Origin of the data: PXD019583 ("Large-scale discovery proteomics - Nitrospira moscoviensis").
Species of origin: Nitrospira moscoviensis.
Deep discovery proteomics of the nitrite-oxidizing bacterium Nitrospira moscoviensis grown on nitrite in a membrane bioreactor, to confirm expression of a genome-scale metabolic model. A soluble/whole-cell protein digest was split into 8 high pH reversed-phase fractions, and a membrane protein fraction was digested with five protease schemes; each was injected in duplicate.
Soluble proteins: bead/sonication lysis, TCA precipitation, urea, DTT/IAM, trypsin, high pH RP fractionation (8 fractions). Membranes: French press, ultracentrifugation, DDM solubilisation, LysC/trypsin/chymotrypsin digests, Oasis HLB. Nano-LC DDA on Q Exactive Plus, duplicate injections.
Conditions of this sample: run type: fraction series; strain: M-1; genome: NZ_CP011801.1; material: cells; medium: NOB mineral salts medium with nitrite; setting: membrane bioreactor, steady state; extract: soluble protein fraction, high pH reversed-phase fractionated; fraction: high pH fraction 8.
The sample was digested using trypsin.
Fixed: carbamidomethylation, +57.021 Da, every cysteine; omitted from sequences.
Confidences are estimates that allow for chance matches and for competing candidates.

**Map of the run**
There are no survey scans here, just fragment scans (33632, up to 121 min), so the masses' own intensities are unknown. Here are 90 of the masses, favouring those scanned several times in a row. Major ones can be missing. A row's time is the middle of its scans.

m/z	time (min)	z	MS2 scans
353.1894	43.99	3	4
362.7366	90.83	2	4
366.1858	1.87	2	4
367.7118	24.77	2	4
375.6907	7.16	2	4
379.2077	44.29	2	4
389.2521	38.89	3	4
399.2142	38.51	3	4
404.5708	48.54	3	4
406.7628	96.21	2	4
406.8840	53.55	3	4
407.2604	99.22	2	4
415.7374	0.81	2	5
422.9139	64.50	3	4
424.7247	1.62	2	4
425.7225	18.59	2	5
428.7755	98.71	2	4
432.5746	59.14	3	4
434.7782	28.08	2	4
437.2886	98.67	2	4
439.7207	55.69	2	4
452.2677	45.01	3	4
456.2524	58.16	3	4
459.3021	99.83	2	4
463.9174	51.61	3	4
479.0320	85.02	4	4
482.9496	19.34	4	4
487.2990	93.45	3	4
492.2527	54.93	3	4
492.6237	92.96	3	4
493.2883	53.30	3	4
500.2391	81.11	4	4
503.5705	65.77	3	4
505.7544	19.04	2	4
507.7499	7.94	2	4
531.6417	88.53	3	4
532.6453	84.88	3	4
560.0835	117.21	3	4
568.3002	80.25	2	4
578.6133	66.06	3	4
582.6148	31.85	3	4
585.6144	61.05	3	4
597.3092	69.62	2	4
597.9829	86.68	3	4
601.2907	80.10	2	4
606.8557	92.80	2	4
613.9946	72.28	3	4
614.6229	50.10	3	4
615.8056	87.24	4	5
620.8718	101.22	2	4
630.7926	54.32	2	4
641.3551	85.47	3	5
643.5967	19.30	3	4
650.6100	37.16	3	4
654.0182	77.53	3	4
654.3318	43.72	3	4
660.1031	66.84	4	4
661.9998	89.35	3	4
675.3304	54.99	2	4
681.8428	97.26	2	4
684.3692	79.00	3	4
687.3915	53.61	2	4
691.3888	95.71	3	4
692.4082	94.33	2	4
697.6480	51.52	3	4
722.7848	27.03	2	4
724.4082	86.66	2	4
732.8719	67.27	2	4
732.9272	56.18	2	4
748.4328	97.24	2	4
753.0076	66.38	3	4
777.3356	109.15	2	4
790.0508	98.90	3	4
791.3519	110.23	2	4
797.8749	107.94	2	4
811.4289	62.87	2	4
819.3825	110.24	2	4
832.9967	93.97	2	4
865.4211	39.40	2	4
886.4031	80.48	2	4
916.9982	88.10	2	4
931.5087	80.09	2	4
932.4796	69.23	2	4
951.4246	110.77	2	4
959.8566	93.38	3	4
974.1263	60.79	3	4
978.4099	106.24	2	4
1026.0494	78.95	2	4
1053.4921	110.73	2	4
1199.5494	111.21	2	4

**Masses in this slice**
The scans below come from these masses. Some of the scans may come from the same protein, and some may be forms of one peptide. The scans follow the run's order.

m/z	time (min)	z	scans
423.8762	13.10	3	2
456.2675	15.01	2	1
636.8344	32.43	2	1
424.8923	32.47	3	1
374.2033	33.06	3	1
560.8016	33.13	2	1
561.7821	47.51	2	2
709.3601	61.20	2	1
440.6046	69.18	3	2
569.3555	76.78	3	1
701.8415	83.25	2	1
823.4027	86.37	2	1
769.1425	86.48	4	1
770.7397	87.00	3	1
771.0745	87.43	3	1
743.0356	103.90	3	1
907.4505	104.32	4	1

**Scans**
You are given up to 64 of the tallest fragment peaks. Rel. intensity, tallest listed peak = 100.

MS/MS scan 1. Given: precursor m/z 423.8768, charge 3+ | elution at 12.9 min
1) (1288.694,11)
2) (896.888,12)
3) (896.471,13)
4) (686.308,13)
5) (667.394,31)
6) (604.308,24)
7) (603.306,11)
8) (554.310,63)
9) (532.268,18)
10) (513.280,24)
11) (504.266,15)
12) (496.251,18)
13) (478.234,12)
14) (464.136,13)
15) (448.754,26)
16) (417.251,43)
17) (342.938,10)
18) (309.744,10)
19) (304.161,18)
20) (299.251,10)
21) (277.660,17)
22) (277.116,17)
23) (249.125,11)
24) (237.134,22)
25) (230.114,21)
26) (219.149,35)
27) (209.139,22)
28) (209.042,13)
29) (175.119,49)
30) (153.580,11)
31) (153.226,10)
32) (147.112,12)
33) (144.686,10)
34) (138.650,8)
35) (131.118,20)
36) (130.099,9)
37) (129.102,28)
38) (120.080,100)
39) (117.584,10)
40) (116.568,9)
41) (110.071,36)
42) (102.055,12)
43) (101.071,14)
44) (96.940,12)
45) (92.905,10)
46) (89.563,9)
Plausible peptides:
1) HVTTGAGNDLER (99%)
From: ATP-dependent zinc metalloprotease FtsH (ftsH, A0A0K2GB75)
Peak assignments:
- 175.119: y1
- 110.071: H immonium
- 209.139: a2
- 237.134: b2
- 230.114: int. TGA
- 496.251: b5
- 304.161: y2
- 532.268: y4
- 686.308: y6-NH3
- 102.055: E immonium

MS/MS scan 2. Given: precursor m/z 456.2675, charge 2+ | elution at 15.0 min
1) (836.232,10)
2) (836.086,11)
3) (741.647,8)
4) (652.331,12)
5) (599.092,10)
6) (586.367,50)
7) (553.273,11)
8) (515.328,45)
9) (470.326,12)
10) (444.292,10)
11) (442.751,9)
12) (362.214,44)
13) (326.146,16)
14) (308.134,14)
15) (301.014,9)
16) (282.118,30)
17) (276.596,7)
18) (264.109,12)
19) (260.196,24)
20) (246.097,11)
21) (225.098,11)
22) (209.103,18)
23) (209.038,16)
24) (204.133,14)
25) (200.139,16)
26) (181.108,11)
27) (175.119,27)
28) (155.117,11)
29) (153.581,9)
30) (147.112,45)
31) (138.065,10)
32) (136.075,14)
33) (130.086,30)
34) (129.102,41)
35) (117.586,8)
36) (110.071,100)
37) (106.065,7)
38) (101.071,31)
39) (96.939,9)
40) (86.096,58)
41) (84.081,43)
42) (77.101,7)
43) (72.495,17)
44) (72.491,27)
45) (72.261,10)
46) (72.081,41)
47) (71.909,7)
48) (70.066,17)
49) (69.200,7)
Plausible peptides:
1) GSHISAVLK (98%)
From: ATP-dependent zinc metalloprotease FtsH (ftsH, A0A0K2GB75)
Peak assignments:
- 110.071: H immonium
- 86.096: L/I immonium
- 147.112: y1
- 84.081: K-NH3 immonium
- 72.081: V immonium
- 129.102: y1-H2O
- 130.086: y1-NH3
- 282.118: b3
- 260.196: y2
- 652.331: b7
- 264.109: b3-H2O
- 553.273: b6

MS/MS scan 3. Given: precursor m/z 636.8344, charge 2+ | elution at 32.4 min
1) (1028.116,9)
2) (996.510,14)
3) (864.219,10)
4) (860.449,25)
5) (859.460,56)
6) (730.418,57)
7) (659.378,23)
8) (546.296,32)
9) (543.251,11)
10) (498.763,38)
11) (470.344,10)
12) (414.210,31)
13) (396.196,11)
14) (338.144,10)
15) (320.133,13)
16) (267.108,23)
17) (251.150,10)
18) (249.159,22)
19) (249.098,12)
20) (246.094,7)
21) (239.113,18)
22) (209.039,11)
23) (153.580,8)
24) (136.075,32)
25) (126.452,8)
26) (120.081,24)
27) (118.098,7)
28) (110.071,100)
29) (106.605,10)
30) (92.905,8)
Plausible peptides:
1) YLHEAIGINSR (99%)
From: Pleiotropic regulatory protein (degT, A0A0K2GGR5)
Peak assignments:
- 110.071: H immonium
- 730.418: y7
- 859.460: y8
- 498.763: y9++
- 136.075: Y immonium
- 546.296: y5
- 414.210: b3
- 267.108: int. HE
- 659.378: y6
- 249.159: a2
- 239.113: int. HE-CO
- 996.510: y9
- 320.133: int. HEA-H2O
- 249.098: int. HE-H2O
- 543.251: b4
- 396.196: b3-H2O
- 251.150: int. LH
- 338.144: int. HEA

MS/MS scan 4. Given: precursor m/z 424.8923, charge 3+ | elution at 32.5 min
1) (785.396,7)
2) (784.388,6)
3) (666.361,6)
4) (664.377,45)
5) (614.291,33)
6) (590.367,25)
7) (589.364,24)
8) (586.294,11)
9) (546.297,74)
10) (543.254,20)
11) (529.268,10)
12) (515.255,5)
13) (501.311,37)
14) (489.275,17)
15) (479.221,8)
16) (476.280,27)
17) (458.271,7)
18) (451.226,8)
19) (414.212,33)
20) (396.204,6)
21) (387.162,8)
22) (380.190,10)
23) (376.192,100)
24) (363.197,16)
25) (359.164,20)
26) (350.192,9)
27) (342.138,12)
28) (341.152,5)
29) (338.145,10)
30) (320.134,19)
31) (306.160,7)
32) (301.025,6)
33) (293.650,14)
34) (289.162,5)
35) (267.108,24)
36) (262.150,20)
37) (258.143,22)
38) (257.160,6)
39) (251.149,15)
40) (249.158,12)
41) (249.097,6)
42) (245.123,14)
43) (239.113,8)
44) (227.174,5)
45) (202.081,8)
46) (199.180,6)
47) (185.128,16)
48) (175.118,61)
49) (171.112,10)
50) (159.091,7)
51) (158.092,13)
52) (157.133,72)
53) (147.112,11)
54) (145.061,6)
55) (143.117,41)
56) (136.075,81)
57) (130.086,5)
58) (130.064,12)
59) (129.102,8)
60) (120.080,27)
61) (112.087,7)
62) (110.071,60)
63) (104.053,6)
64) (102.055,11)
The same neutral mass as scan 3, in a different charge state and at about the same time. Shared peaks include scan 3's b3, b4 and y5.
Plausible peptides:
1) YLHEAIGINSR (99%)
From: Pleiotropic regulatory protein (degT, A0A0K2GGR5)
Peak assignments:
- 376.192: y3
- 136.075: Y immonium
- 546.297: y5
- 157.133: int. AI-CO
- 175.118: y1
- 110.071: H immonium
- 143.117: int. IG-CO
- 614.291: b5
- 414.212: b3
- 267.108: int. HE
- 262.150: y2
- 359.164: y3-NH3
- 543.254: b4
- 320.134: int. HEA-H2O
- 489.275: y4
- 185.128: int. AI
- 251.149: int. LH
- 245.123: y2-NH3
- 158.092: y1-NH3
- 249.158: a2
- 586.294: a5
- 102.055: E immonium
- 380.190: int. LHE
- 338.145: int. HEA
- 171.112: int. IG
- 529.268: y5-NH3
- 239.113: int. HE-CO
- 202.081: int. NS
- 451.226: int. LHEA
- 112.087: R-NH3 immonium
- 396.204: b3-H2O
- 784.388: b7
- 249.097: int. HE-H2O
Probable co-eluting peptide: SGLLLTSR, 2+, precursor 423.75. Ions: b2 145.061, b3 258.143, y3 363.197, y4 476.280, y5 589.364

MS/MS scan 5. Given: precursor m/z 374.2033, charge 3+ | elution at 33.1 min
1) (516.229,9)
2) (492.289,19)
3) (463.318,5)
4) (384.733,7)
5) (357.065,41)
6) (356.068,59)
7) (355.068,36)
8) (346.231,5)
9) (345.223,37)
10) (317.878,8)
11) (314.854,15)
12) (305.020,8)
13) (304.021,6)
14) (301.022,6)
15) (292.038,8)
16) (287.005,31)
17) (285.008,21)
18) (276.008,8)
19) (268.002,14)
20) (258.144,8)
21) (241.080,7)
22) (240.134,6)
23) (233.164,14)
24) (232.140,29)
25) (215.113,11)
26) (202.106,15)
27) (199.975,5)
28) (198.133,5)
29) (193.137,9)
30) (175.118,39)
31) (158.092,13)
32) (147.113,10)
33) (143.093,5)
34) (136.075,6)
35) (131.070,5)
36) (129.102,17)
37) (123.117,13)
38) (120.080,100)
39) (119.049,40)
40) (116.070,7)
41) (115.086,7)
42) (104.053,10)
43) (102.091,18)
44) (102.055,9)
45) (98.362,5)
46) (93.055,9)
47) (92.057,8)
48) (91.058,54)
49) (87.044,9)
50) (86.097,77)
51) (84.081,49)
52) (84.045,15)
Plausible peptides:
1) KEEEIFLGR (99%)
From: ATP-dependent zinc metalloprotease FtsH (ftsH, A0A0K2GB75)
Peak assignments:
- 120.080: F immonium
- 86.097: L/I immonium
- 84.081: K-NH3 immonium
- 175.118: y1
- 345.223: y3
- 232.140: y2
- 492.289: y4
- 84.045: E-H2O immonium
- 158.092: y1-NH3
- 215.113: y2-NH3
- 516.229: b4
- 102.055: E immonium
- 258.144: b2
- 240.134: b2-H2O

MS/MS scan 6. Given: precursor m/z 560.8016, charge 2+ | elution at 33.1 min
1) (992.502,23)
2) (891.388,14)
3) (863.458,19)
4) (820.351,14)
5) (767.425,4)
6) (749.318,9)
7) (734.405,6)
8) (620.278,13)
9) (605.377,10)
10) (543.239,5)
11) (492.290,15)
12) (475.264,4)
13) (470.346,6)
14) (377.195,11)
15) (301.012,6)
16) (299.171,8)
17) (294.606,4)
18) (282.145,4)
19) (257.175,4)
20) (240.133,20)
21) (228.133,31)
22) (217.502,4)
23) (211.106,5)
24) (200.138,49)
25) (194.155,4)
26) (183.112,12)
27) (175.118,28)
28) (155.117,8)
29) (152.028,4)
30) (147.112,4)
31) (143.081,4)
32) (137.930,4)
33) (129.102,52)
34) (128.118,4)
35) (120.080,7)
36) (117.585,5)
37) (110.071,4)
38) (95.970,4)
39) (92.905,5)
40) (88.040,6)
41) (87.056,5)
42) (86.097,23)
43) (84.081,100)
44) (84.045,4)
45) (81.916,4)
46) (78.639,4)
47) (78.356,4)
Plausible peptides:
1) KEEEIFLGR (99%)
From: ATP-dependent zinc metalloprotease FtsH (ftsH, A0A0K2GB75)
Peak assignments:
- 84.081: K-NH3 immonium
- 175.118: y1
- 86.097: L/I immonium
- 992.502: y8
- 240.133: b2-H2O
- 863.458: y7
- 492.290: y4
- 605.377: y5
- 120.080: F immonium
- 84.045: E-H2O immonium
- 475.264: y4-NH3
Probable co-eluting peptide: NLAAEGADMAR, 2+, precursor 559.76. Ions: b2 228.133, b3 299.171, y3 377.195, y6 620.278, y7 749.318, y9 891.388

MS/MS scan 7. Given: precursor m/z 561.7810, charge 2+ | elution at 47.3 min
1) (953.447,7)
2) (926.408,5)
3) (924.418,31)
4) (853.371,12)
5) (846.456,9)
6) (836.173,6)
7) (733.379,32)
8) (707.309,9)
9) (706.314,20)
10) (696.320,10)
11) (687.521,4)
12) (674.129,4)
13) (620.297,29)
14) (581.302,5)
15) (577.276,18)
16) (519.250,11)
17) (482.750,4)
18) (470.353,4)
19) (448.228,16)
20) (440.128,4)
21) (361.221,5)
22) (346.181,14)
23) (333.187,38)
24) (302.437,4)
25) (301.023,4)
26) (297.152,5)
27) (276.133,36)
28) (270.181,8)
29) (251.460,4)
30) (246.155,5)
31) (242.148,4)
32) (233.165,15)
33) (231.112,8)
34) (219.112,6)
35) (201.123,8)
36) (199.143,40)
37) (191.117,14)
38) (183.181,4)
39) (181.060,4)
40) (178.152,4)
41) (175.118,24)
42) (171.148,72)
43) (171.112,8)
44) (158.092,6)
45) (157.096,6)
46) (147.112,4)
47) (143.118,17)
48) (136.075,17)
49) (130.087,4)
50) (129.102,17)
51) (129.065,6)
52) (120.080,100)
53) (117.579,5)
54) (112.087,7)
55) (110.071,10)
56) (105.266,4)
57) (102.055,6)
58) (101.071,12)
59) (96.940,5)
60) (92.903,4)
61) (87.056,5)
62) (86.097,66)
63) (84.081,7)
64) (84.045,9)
Plausible peptides:
1) VVAFEEAMAR (99%)
From: Pleiotropic regulatory protein (degT, A0A0K2GGR5)
Peak assignments:
- 120.080: F immonium
- 171.148: a2
- 199.143: b2
- 924.418: y8
- 175.118: y1
- 706.314: y6
- 577.276: y5
- 448.228: y4
- 853.371: y7
- 84.045: E-H2O immonium
- 270.181: b3
- 112.087: R-NH3 immonium
- 102.055: E immonium
- 158.092: y1-NH3
- 246.155: y2

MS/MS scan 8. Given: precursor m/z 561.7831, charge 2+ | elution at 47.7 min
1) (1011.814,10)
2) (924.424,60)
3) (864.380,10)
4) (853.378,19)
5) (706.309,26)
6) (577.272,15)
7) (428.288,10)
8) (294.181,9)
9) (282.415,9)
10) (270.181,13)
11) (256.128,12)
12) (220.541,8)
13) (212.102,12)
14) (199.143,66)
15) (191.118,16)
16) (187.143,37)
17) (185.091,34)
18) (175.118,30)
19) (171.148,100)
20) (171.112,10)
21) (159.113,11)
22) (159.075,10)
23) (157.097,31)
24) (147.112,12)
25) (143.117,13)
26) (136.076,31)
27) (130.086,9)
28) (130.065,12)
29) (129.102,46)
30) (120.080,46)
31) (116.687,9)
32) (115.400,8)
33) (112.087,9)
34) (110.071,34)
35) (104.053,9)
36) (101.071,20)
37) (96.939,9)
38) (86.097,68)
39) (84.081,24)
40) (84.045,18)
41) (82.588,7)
The same precursor as scan 7 and at about the same time. The peaks in common include scan 7's b2, b3, y1, y5, y6, y7 and y8.
Plausible peptides:
1) VVAFEEAMAR (99%)
From: Pleiotropic regulatory protein (degT, A0A0K2GGR5)
Peak assignments:
- 171.148: a2
- 199.143: b2
- 924.424: y8
- 120.080: F immonium
- 175.118: y1
- 706.309: y6
- 853.378: y7
- 84.045: E-H2O immonium
- 577.272: y5
- 143.117: int. VA-CO
- 270.181: b3
- 171.112: int. VA
- 112.087: R-NH3 immonium
- 104.053: M immonium

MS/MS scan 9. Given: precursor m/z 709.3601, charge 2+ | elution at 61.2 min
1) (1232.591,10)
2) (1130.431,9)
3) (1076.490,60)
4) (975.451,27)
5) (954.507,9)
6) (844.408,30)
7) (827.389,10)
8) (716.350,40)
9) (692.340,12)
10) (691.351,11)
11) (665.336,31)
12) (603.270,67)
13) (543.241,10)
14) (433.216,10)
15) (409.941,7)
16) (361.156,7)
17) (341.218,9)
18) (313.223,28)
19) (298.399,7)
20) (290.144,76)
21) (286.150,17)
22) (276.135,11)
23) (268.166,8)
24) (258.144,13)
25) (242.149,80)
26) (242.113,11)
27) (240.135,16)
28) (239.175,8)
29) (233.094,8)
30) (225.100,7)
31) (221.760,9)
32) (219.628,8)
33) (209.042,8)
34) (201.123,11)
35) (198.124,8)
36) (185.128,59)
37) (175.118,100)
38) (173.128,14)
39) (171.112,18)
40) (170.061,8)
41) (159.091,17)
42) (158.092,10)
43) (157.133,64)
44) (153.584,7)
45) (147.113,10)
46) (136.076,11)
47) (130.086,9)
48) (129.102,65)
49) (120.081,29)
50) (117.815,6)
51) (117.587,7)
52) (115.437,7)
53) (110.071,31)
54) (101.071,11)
Plausible peptides:
1) ALGVTMQLPTDDR picked at isotope +1 (99%)
From: ATP-dependent zinc metalloprotease FtsH (ftsH, A0A0K2GB75)
Peak assignments:
- 175.118: y1
- 242.149: b3
- 290.144: y2
- 603.270: y5
- 157.133: a2
- 1076.490: y9
- 185.128: b2
- 716.350: y6
- 844.408: y7
- 313.223: a4
- 975.451: y8
- 171.112: int. LG
- 240.135: int. GVT-H2O
- 173.128: int. VT-CO
- 258.144: int. GVT
- 101.071: Q immonium
- 201.123: int. VT
- 827.389: y7-NH3
- 1232.591: y11
- 158.092: y1-NH3
- 341.218: b4
- 233.094: int. TM

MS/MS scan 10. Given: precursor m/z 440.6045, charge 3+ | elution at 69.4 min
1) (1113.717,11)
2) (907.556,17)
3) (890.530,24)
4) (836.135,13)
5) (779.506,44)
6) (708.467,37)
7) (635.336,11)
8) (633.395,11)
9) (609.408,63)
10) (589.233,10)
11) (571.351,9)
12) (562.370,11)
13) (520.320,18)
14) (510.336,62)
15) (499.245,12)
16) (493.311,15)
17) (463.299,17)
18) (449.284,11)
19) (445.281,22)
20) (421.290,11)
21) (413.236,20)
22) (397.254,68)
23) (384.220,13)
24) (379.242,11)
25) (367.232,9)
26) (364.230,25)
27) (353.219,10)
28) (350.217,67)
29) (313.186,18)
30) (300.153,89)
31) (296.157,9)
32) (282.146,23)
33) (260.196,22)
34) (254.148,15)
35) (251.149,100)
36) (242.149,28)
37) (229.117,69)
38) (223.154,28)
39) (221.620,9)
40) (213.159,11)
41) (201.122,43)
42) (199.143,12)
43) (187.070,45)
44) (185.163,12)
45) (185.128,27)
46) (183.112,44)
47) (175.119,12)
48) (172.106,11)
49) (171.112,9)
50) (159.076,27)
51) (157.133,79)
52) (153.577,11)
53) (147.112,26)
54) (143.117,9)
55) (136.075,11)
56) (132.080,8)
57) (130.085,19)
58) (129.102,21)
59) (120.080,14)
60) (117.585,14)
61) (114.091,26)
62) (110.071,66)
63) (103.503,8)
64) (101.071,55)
Plausible peptides:
1) LDALQAVVLHIK (99%)
From: Pleiotropic regulatory protein (degT, A0A0K2GGR5)
Peak assignments:
- 251.149: int. LH
- 300.153: b3
- 157.133: int. AL-CO
- 229.117: b2
- 397.254: y3
- 350.217: int. VLH
- 110.071: H immonium
- 609.408: y5
- 510.336: y4
- 101.071: Q immonium
- 187.070: int. DA
- 779.506: y7
- 201.122: a2
- 708.467: y6
- 223.154: int. LH-CO
- 242.149: int. LQ
- 159.076: int. DA-CO
- 185.128: int. AL
- 147.112: y1
- 364.230: int. LHI
- 890.530: y8-NH3
- 282.146: b3-H2O
- 260.196: y2
- 129.102: y1-H2O
- 413.236: b4
- 130.085: y1-NH3
- 313.186: int. ALQ
- 907.556: y8
- 463.299: int. VLHI
- 493.311: y4-NH3
- 384.220: int. ALQA
- 199.143: int. VV
- 185.163: int. VL-CO
- 449.284: int. VVLH
- 213.159: int. VL
- 379.242: y3-H2O
- 171.112: int. AV
- 143.117: int. AV-CO

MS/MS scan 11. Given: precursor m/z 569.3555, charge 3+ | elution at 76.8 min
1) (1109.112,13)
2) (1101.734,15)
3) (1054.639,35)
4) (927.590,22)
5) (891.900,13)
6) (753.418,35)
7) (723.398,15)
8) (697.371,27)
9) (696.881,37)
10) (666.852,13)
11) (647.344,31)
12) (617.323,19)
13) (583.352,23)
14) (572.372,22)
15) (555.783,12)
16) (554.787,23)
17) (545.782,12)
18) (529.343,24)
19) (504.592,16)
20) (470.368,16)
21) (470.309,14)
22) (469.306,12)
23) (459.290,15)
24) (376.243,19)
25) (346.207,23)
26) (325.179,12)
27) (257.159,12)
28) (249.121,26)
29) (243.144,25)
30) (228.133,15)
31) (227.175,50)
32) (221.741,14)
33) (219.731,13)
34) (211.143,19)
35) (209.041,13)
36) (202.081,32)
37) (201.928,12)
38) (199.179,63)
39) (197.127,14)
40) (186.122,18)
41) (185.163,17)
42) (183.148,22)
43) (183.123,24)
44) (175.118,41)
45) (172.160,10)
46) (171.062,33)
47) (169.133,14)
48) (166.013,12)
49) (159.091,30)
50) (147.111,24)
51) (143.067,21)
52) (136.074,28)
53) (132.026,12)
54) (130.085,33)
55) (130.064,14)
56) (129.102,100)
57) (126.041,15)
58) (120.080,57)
Plausible peptides:
1) LLNKNPVELLLIAQK (99%)
From: HTH cro/C1-type domain-containing protein (NITMOv2_0066, A0A0K2G6E3)
Peak assignments:
- 129.102: y1-H2O
- 199.179: a2
- 227.175: b2
- 130.085: y1-NH3
- 147.111: y1
- 346.207: y3
- 583.352: b5
- 927.590: y8
- 572.372: y5
- 459.290: y4
- 257.159: y2-H2O
- 469.306: b4

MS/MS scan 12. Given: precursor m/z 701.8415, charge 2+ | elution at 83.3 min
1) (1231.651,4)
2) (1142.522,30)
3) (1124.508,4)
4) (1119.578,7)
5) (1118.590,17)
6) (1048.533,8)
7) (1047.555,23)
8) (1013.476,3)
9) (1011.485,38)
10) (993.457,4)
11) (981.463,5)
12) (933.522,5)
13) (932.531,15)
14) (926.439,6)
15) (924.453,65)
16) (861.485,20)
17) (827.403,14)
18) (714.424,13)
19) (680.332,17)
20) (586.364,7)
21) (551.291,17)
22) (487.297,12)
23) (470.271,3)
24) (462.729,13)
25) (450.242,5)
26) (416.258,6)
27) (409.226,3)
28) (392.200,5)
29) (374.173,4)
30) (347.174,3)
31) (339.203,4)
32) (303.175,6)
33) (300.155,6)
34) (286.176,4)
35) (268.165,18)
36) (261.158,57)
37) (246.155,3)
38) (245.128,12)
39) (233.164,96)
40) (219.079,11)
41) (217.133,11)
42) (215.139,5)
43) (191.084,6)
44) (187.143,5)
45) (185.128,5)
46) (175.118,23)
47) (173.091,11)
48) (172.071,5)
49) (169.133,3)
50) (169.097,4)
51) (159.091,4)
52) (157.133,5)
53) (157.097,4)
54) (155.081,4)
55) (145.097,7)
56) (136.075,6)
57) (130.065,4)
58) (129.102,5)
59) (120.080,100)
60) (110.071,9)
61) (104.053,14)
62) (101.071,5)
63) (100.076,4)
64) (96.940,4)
Plausible peptides:
1) FLMSPFETGFAR (99%)
From: Putative Molecular chaperone (NITMOv2_2007, A0A0K2GC51)
Peak assignments:
- 120.080: F immonium
- 233.164: a2
- 924.453: y8
- 261.158: b2
- 1011.485: y9
- 1142.522: y10
- 175.118: y1
- 680.332: y6
- 551.291: y5
- 827.403: y7
- 104.053: M immonium
- 462.729: y8++
- 245.128: int. PF
- 219.079: int. MS
- 217.133: int. PF-CO
- 191.084: int. MS-CO
- 450.242: y4
- 392.200: b3
- 1124.508: y10-H2O
- 246.155: y2
Probable co-eluting peptide: ATLADAFQVALQR, 2+, precursor 702.38. Ions: b2 173.091, b3 286.176, y2 303.175, y3 416.258, y4 487.297, y5 586.364, y6 714.424, y7 861.485, y8 932.531, y9 1047.555, y10 1118.590

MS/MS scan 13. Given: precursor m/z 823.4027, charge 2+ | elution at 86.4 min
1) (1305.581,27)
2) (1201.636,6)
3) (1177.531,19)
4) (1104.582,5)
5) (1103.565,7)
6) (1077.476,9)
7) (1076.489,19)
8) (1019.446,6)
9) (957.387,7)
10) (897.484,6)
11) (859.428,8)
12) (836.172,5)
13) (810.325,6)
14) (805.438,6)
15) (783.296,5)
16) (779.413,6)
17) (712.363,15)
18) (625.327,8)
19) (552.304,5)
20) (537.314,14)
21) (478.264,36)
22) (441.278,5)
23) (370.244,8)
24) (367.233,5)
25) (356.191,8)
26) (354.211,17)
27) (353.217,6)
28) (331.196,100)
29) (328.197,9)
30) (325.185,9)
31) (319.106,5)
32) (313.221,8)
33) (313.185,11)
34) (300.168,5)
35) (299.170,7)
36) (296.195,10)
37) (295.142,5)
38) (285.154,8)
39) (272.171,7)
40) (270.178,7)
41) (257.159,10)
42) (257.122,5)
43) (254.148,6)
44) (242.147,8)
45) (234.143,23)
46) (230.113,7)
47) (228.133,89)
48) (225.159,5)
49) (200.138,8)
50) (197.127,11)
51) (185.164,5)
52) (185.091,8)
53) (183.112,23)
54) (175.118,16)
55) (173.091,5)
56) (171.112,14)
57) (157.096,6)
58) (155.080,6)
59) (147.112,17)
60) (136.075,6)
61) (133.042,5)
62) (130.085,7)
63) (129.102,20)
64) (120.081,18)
Plausible peptides:
1) AGVLGATGCFSFFPSK (99%)
From: Pleiotropic regulatory protein (degT, A0A0K2GGR5)
Peak assignments:
- 331.196: y3
- 228.133: b3
- 478.264: y4
- 1305.581: y12
- 234.143: y2
- 129.102: y1-H2O
- 1076.489: y9
- 1177.531: y10
- 120.081: F immonium
- 147.112: y1
- 712.363: y6
- 171.112: int. LG
- 313.185: y3-H2O
- 625.327: y5
- 185.091: int. PS
- 859.428: y7
- 242.147: int. LGA
- 200.138: a3
- 130.085: y1-NH3
- 270.178: int. GVL
- 230.113: int. GAT
- 1019.446: y8
- 157.096: int. GV
- 155.080: int. AT-H2O
- 319.106: int. TGC
- 295.142: int. FF
- 552.304: b7-H2O
- 173.091: int. AT
- 133.042: C(cam) immonium

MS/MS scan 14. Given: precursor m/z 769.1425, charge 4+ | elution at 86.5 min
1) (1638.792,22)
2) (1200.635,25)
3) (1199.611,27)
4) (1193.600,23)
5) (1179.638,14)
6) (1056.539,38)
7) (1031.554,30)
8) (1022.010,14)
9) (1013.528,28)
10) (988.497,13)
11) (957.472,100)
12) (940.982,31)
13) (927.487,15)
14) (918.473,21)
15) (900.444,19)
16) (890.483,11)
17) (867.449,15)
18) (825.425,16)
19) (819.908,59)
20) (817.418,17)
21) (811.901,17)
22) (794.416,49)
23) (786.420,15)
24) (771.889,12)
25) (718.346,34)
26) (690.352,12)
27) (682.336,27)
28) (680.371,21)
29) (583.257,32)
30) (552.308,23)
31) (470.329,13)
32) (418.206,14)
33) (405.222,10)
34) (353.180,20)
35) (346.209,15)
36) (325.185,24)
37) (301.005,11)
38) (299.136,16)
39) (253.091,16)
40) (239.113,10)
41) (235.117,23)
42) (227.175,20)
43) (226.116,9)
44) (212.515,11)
Plausible peptides:
1) [Gln->pyro-Glu]-QAGLLDHVTLPAVHPSNFHVYNQYTIR (99%)
From: Pleiotropic regulatory protein (degT, A0A0K2GGR5)
Peak assignments:
- 957.472: y7
- 819.908: y13++
- 794.416: y6
- 1056.539: y8
- 718.346: b7
- 583.257: int. PSNFH
- 940.982: b18++
- 1031.554: b10
- 1013.528: b10-H2O
- 325.185: a4
- 1193.600: y9
- 235.117: int. HP
- 552.308: y4
- 1638.792: y13
- 918.473: b9
- 680.371: y5
- 227.175: int. LL
- 353.180: b4
- 900.444: b9-H2O
- 817.418: b8
- 253.091: int. DH
- 299.136: int. PSN
- 867.449: b17++
- 1022.010: y17++
- 690.352: a7
- 405.222: int. PAVH

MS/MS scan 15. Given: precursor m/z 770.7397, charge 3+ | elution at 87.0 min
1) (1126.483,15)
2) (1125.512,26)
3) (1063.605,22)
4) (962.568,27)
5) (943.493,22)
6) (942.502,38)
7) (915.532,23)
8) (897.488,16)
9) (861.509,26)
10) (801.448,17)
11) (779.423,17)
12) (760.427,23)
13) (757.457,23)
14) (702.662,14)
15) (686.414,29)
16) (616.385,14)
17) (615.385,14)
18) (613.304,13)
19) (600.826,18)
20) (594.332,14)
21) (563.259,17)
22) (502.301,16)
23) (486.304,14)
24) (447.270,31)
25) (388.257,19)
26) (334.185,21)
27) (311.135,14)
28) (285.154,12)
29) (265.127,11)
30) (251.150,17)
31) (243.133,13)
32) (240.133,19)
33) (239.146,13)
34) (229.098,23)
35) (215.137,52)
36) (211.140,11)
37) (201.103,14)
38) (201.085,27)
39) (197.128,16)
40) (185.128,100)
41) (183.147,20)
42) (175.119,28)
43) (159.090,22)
Plausible peptides:
1) AIIPVHLFGQCADMAAINGIAK (90%)
From: Pleiotropic regulatory protein (degT, A0A0K2GGR5)
Peak assignments:
- 185.128: b2
- 447.270: int. IPVH
- 686.414: y7
- 757.457: y8
- 334.185: int. PVH
- 388.257: y4
- 502.301: y5
- 615.385: y6
- 285.154: int. ING

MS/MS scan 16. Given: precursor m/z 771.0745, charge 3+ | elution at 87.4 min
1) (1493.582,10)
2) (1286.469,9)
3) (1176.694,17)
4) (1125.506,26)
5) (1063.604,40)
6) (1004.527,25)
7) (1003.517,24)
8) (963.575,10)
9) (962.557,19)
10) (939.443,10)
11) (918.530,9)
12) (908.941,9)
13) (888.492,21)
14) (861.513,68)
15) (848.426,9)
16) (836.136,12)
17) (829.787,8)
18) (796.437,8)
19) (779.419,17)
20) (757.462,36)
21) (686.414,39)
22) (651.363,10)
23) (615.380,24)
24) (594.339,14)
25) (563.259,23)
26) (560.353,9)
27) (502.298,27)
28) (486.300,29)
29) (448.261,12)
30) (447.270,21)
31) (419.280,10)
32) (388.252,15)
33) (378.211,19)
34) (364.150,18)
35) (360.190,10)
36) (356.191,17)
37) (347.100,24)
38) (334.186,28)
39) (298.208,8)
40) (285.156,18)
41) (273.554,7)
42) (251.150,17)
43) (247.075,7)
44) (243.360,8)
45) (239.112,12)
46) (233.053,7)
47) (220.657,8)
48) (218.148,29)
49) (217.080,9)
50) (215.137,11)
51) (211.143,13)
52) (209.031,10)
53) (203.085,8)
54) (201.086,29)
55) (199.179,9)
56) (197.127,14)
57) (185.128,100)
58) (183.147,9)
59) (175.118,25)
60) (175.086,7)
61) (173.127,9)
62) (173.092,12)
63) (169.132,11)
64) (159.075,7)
Plausible peptides:
1) AIIPVHLFGQCADMAAINGIAK picked at isotope +1 (99%)
From: Pleiotropic regulatory protein (degT, A0A0K2GGR5)
Peak assignments:
- 185.128: b2
- 686.414: y7
- 757.462: y8
- 218.148: y2
- 334.186: int. PVH
- 502.298: y5
- 1004.527: y10 isotope
- 615.380: y6
- 347.100: int. CAD
- 1003.517: y10
- 888.492: y9
- 447.270: int. IPVH
- 285.156: int. ING
- 356.191: int. AING
- 388.252: y4
- 594.339: int. PVHLF
- 848.426: b16++
- 908.941: y17++
- 298.208: b3

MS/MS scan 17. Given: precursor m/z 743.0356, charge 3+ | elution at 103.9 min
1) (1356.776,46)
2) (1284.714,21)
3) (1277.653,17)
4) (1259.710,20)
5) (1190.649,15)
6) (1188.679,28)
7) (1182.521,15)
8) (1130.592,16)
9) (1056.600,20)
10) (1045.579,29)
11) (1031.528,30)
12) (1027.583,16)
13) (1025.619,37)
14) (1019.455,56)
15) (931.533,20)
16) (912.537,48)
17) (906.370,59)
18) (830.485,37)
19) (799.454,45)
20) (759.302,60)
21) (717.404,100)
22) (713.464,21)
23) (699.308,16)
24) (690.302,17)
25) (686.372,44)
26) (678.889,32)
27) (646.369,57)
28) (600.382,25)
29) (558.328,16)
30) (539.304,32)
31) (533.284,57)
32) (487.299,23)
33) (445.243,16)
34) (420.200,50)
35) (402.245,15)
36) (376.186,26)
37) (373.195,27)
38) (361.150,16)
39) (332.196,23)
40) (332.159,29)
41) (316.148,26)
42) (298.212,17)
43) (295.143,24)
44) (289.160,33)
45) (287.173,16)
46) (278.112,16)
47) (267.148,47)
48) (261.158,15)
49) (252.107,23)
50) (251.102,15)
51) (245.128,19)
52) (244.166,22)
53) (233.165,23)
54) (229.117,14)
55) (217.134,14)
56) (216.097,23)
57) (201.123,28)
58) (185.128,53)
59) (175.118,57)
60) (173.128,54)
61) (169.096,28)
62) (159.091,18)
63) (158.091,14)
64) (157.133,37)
Plausible peptides:
1) HNYSQEFLYNTLAILMGGR (99%)
From: ATP-dependent zinc metalloprotease FtsH (ftsH, A0A0K2GB75)
Peak assignments:
- 717.404: y7
- 759.302: b6
- 906.370: b7
- 175.118: y1
- 533.284: y5
- 646.369: y6
- 1019.455: b8
- 420.200: y4
- 267.148: y5++
- 830.485: y8
- 289.160: y3
- 1045.579: y10
- 216.097: int. SQ
- 252.107: b2
- 233.165: int. FL-CO
- 931.533: y9
- 690.302: b11-H2O++
- 298.212: int. LAI
- 278.112: int. NY
- 699.308: b11++
- 261.158: int. FL
- 251.102: int. YS
- 1182.521: b9
- 158.091: y1-NH3
Probable co-eluting peptide: LAFFLDYPAYLLLFHQVR, 3+, precursor 742.74. Ions: b2 185.128, b3 332.196, y3 402.245, y4 539.304, y5 686.372, y6 799.454, y7 912.537, y8 1025.619, y9 1188.679, y11 1356.776

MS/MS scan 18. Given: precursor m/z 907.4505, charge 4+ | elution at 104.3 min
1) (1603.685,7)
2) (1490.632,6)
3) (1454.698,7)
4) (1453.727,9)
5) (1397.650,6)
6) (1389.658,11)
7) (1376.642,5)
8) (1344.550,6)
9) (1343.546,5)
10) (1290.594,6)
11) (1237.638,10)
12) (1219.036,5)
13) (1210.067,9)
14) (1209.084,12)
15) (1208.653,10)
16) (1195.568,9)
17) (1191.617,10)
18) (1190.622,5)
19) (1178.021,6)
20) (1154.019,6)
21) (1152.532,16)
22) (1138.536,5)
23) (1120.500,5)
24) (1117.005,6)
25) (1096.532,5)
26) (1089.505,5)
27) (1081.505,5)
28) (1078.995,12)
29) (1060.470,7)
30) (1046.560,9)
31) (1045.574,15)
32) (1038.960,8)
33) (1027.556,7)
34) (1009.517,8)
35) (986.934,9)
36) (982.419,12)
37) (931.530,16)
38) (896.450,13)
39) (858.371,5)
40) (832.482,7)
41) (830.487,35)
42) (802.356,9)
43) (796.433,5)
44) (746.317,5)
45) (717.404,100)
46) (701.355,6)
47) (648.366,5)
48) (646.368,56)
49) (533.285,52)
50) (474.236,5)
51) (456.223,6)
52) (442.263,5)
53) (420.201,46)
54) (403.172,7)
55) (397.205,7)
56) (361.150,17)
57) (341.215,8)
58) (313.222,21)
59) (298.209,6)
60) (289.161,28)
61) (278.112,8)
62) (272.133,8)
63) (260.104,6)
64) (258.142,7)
Plausible peptides:
1) ALGVTMQLPTDDRHNYSQEFLYNTLAILMGGR picked at isotope +2 (90%)
From: ATP-dependent zinc metalloprotease FtsH (ftsH, A0A0K2GB75)
Peak assignments:
- 717.404: y7
- 646.368: y6
- 533.285: y5
- 420.201: y4
- 830.487: y8
- 289.161: y3
- 313.222: a4
- 361.150: int. TMQ
- 931.530: y9
- 1152.532: b20++
- 1045.574: y10
- 1209.084: b21++
- 1078.995: b19++
- 1389.658: b24-NH3++
- 1208.653: y11
- 1191.617: y11-NH3
- 1453.727: y25-H2O++
- 341.215: b4
- 272.133: y3-NH3
- 278.112: int. NY
- 1454.698: b25++
- 1027.556: y10-H2O
- 258.142: int. GVT
- 403.172: y4-NH3
- 298.209: int. LAI
- 1397.650: y24-NH3++
- 260.104: int. MQ
- 701.355: b7
- 1290.594: b22++
- 796.433: b8-H2O
- 474.236: int. TMQL
- 442.263: b5
- 1190.622: y11-H2O

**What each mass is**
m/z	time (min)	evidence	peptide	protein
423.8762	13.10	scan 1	HVTTGAGNDLER	ftsH
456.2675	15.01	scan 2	GSHISAVLK	ftsH
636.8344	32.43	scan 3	YLHEAIGINSR	degT
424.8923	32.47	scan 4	YLHEAIGINSR	degT
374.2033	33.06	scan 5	KEEEIFLGR	ftsH
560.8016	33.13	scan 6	KEEEIFLGR	ftsH
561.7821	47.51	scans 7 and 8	VVAFEEAMAR	degT
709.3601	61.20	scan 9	ALGVTMQLPTDDR picked at isotope +1	ftsH
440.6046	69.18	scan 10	LDALQAVVLHIK	degT
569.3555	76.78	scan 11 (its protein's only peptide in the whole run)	LLNKNPVELLLIAQK	HTH cro/C1-type domain-containing protein (A0A0K2G6E3) (rests on one peptide)
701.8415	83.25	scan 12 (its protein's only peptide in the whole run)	FLMSPFETGFAR	Putative Molecular chaperone (A0A0K2GC51) (rests on one peptide)
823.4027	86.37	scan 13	AGVLGATGCFSFFPSK	degT
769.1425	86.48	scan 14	[Gln->pyro-Glu]-QAGLLDHVTLPAVHPSNFHVYNQYTIR	degT
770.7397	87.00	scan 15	AIIPVHLFGQCADMAAINGIAK	degT
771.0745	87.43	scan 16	AIIPVHLFGQCADMAAINGIAK picked at isotope +1	degT
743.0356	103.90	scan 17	HNYSQEFLYNTLAILMGGR	ftsH
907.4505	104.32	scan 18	ALGVTMQLPTDDRHNYSQEFLYNTLAILMGGR picked at isotope +2	ftsH

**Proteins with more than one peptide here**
- Scans 1, 2, 5, 6, 9, 17 and 18: 6 peptides of ATP-dependent zinc metalloprotease FtsH (ftsH, A0A0K2GB75). These scans cover residues 57-65, 444-475, 484-495 and 521-529 of its 603 residues.
- Scans 3, 4, 7, 8, 10, 13, 14, 15 and 16: 6 peptides of Pleiotropic regulatory protein (degT, A0A0K2GGR5). These scans cover residues 38-47, 127-148, 171-186, 220-242 and 266-292 of its 372 residues.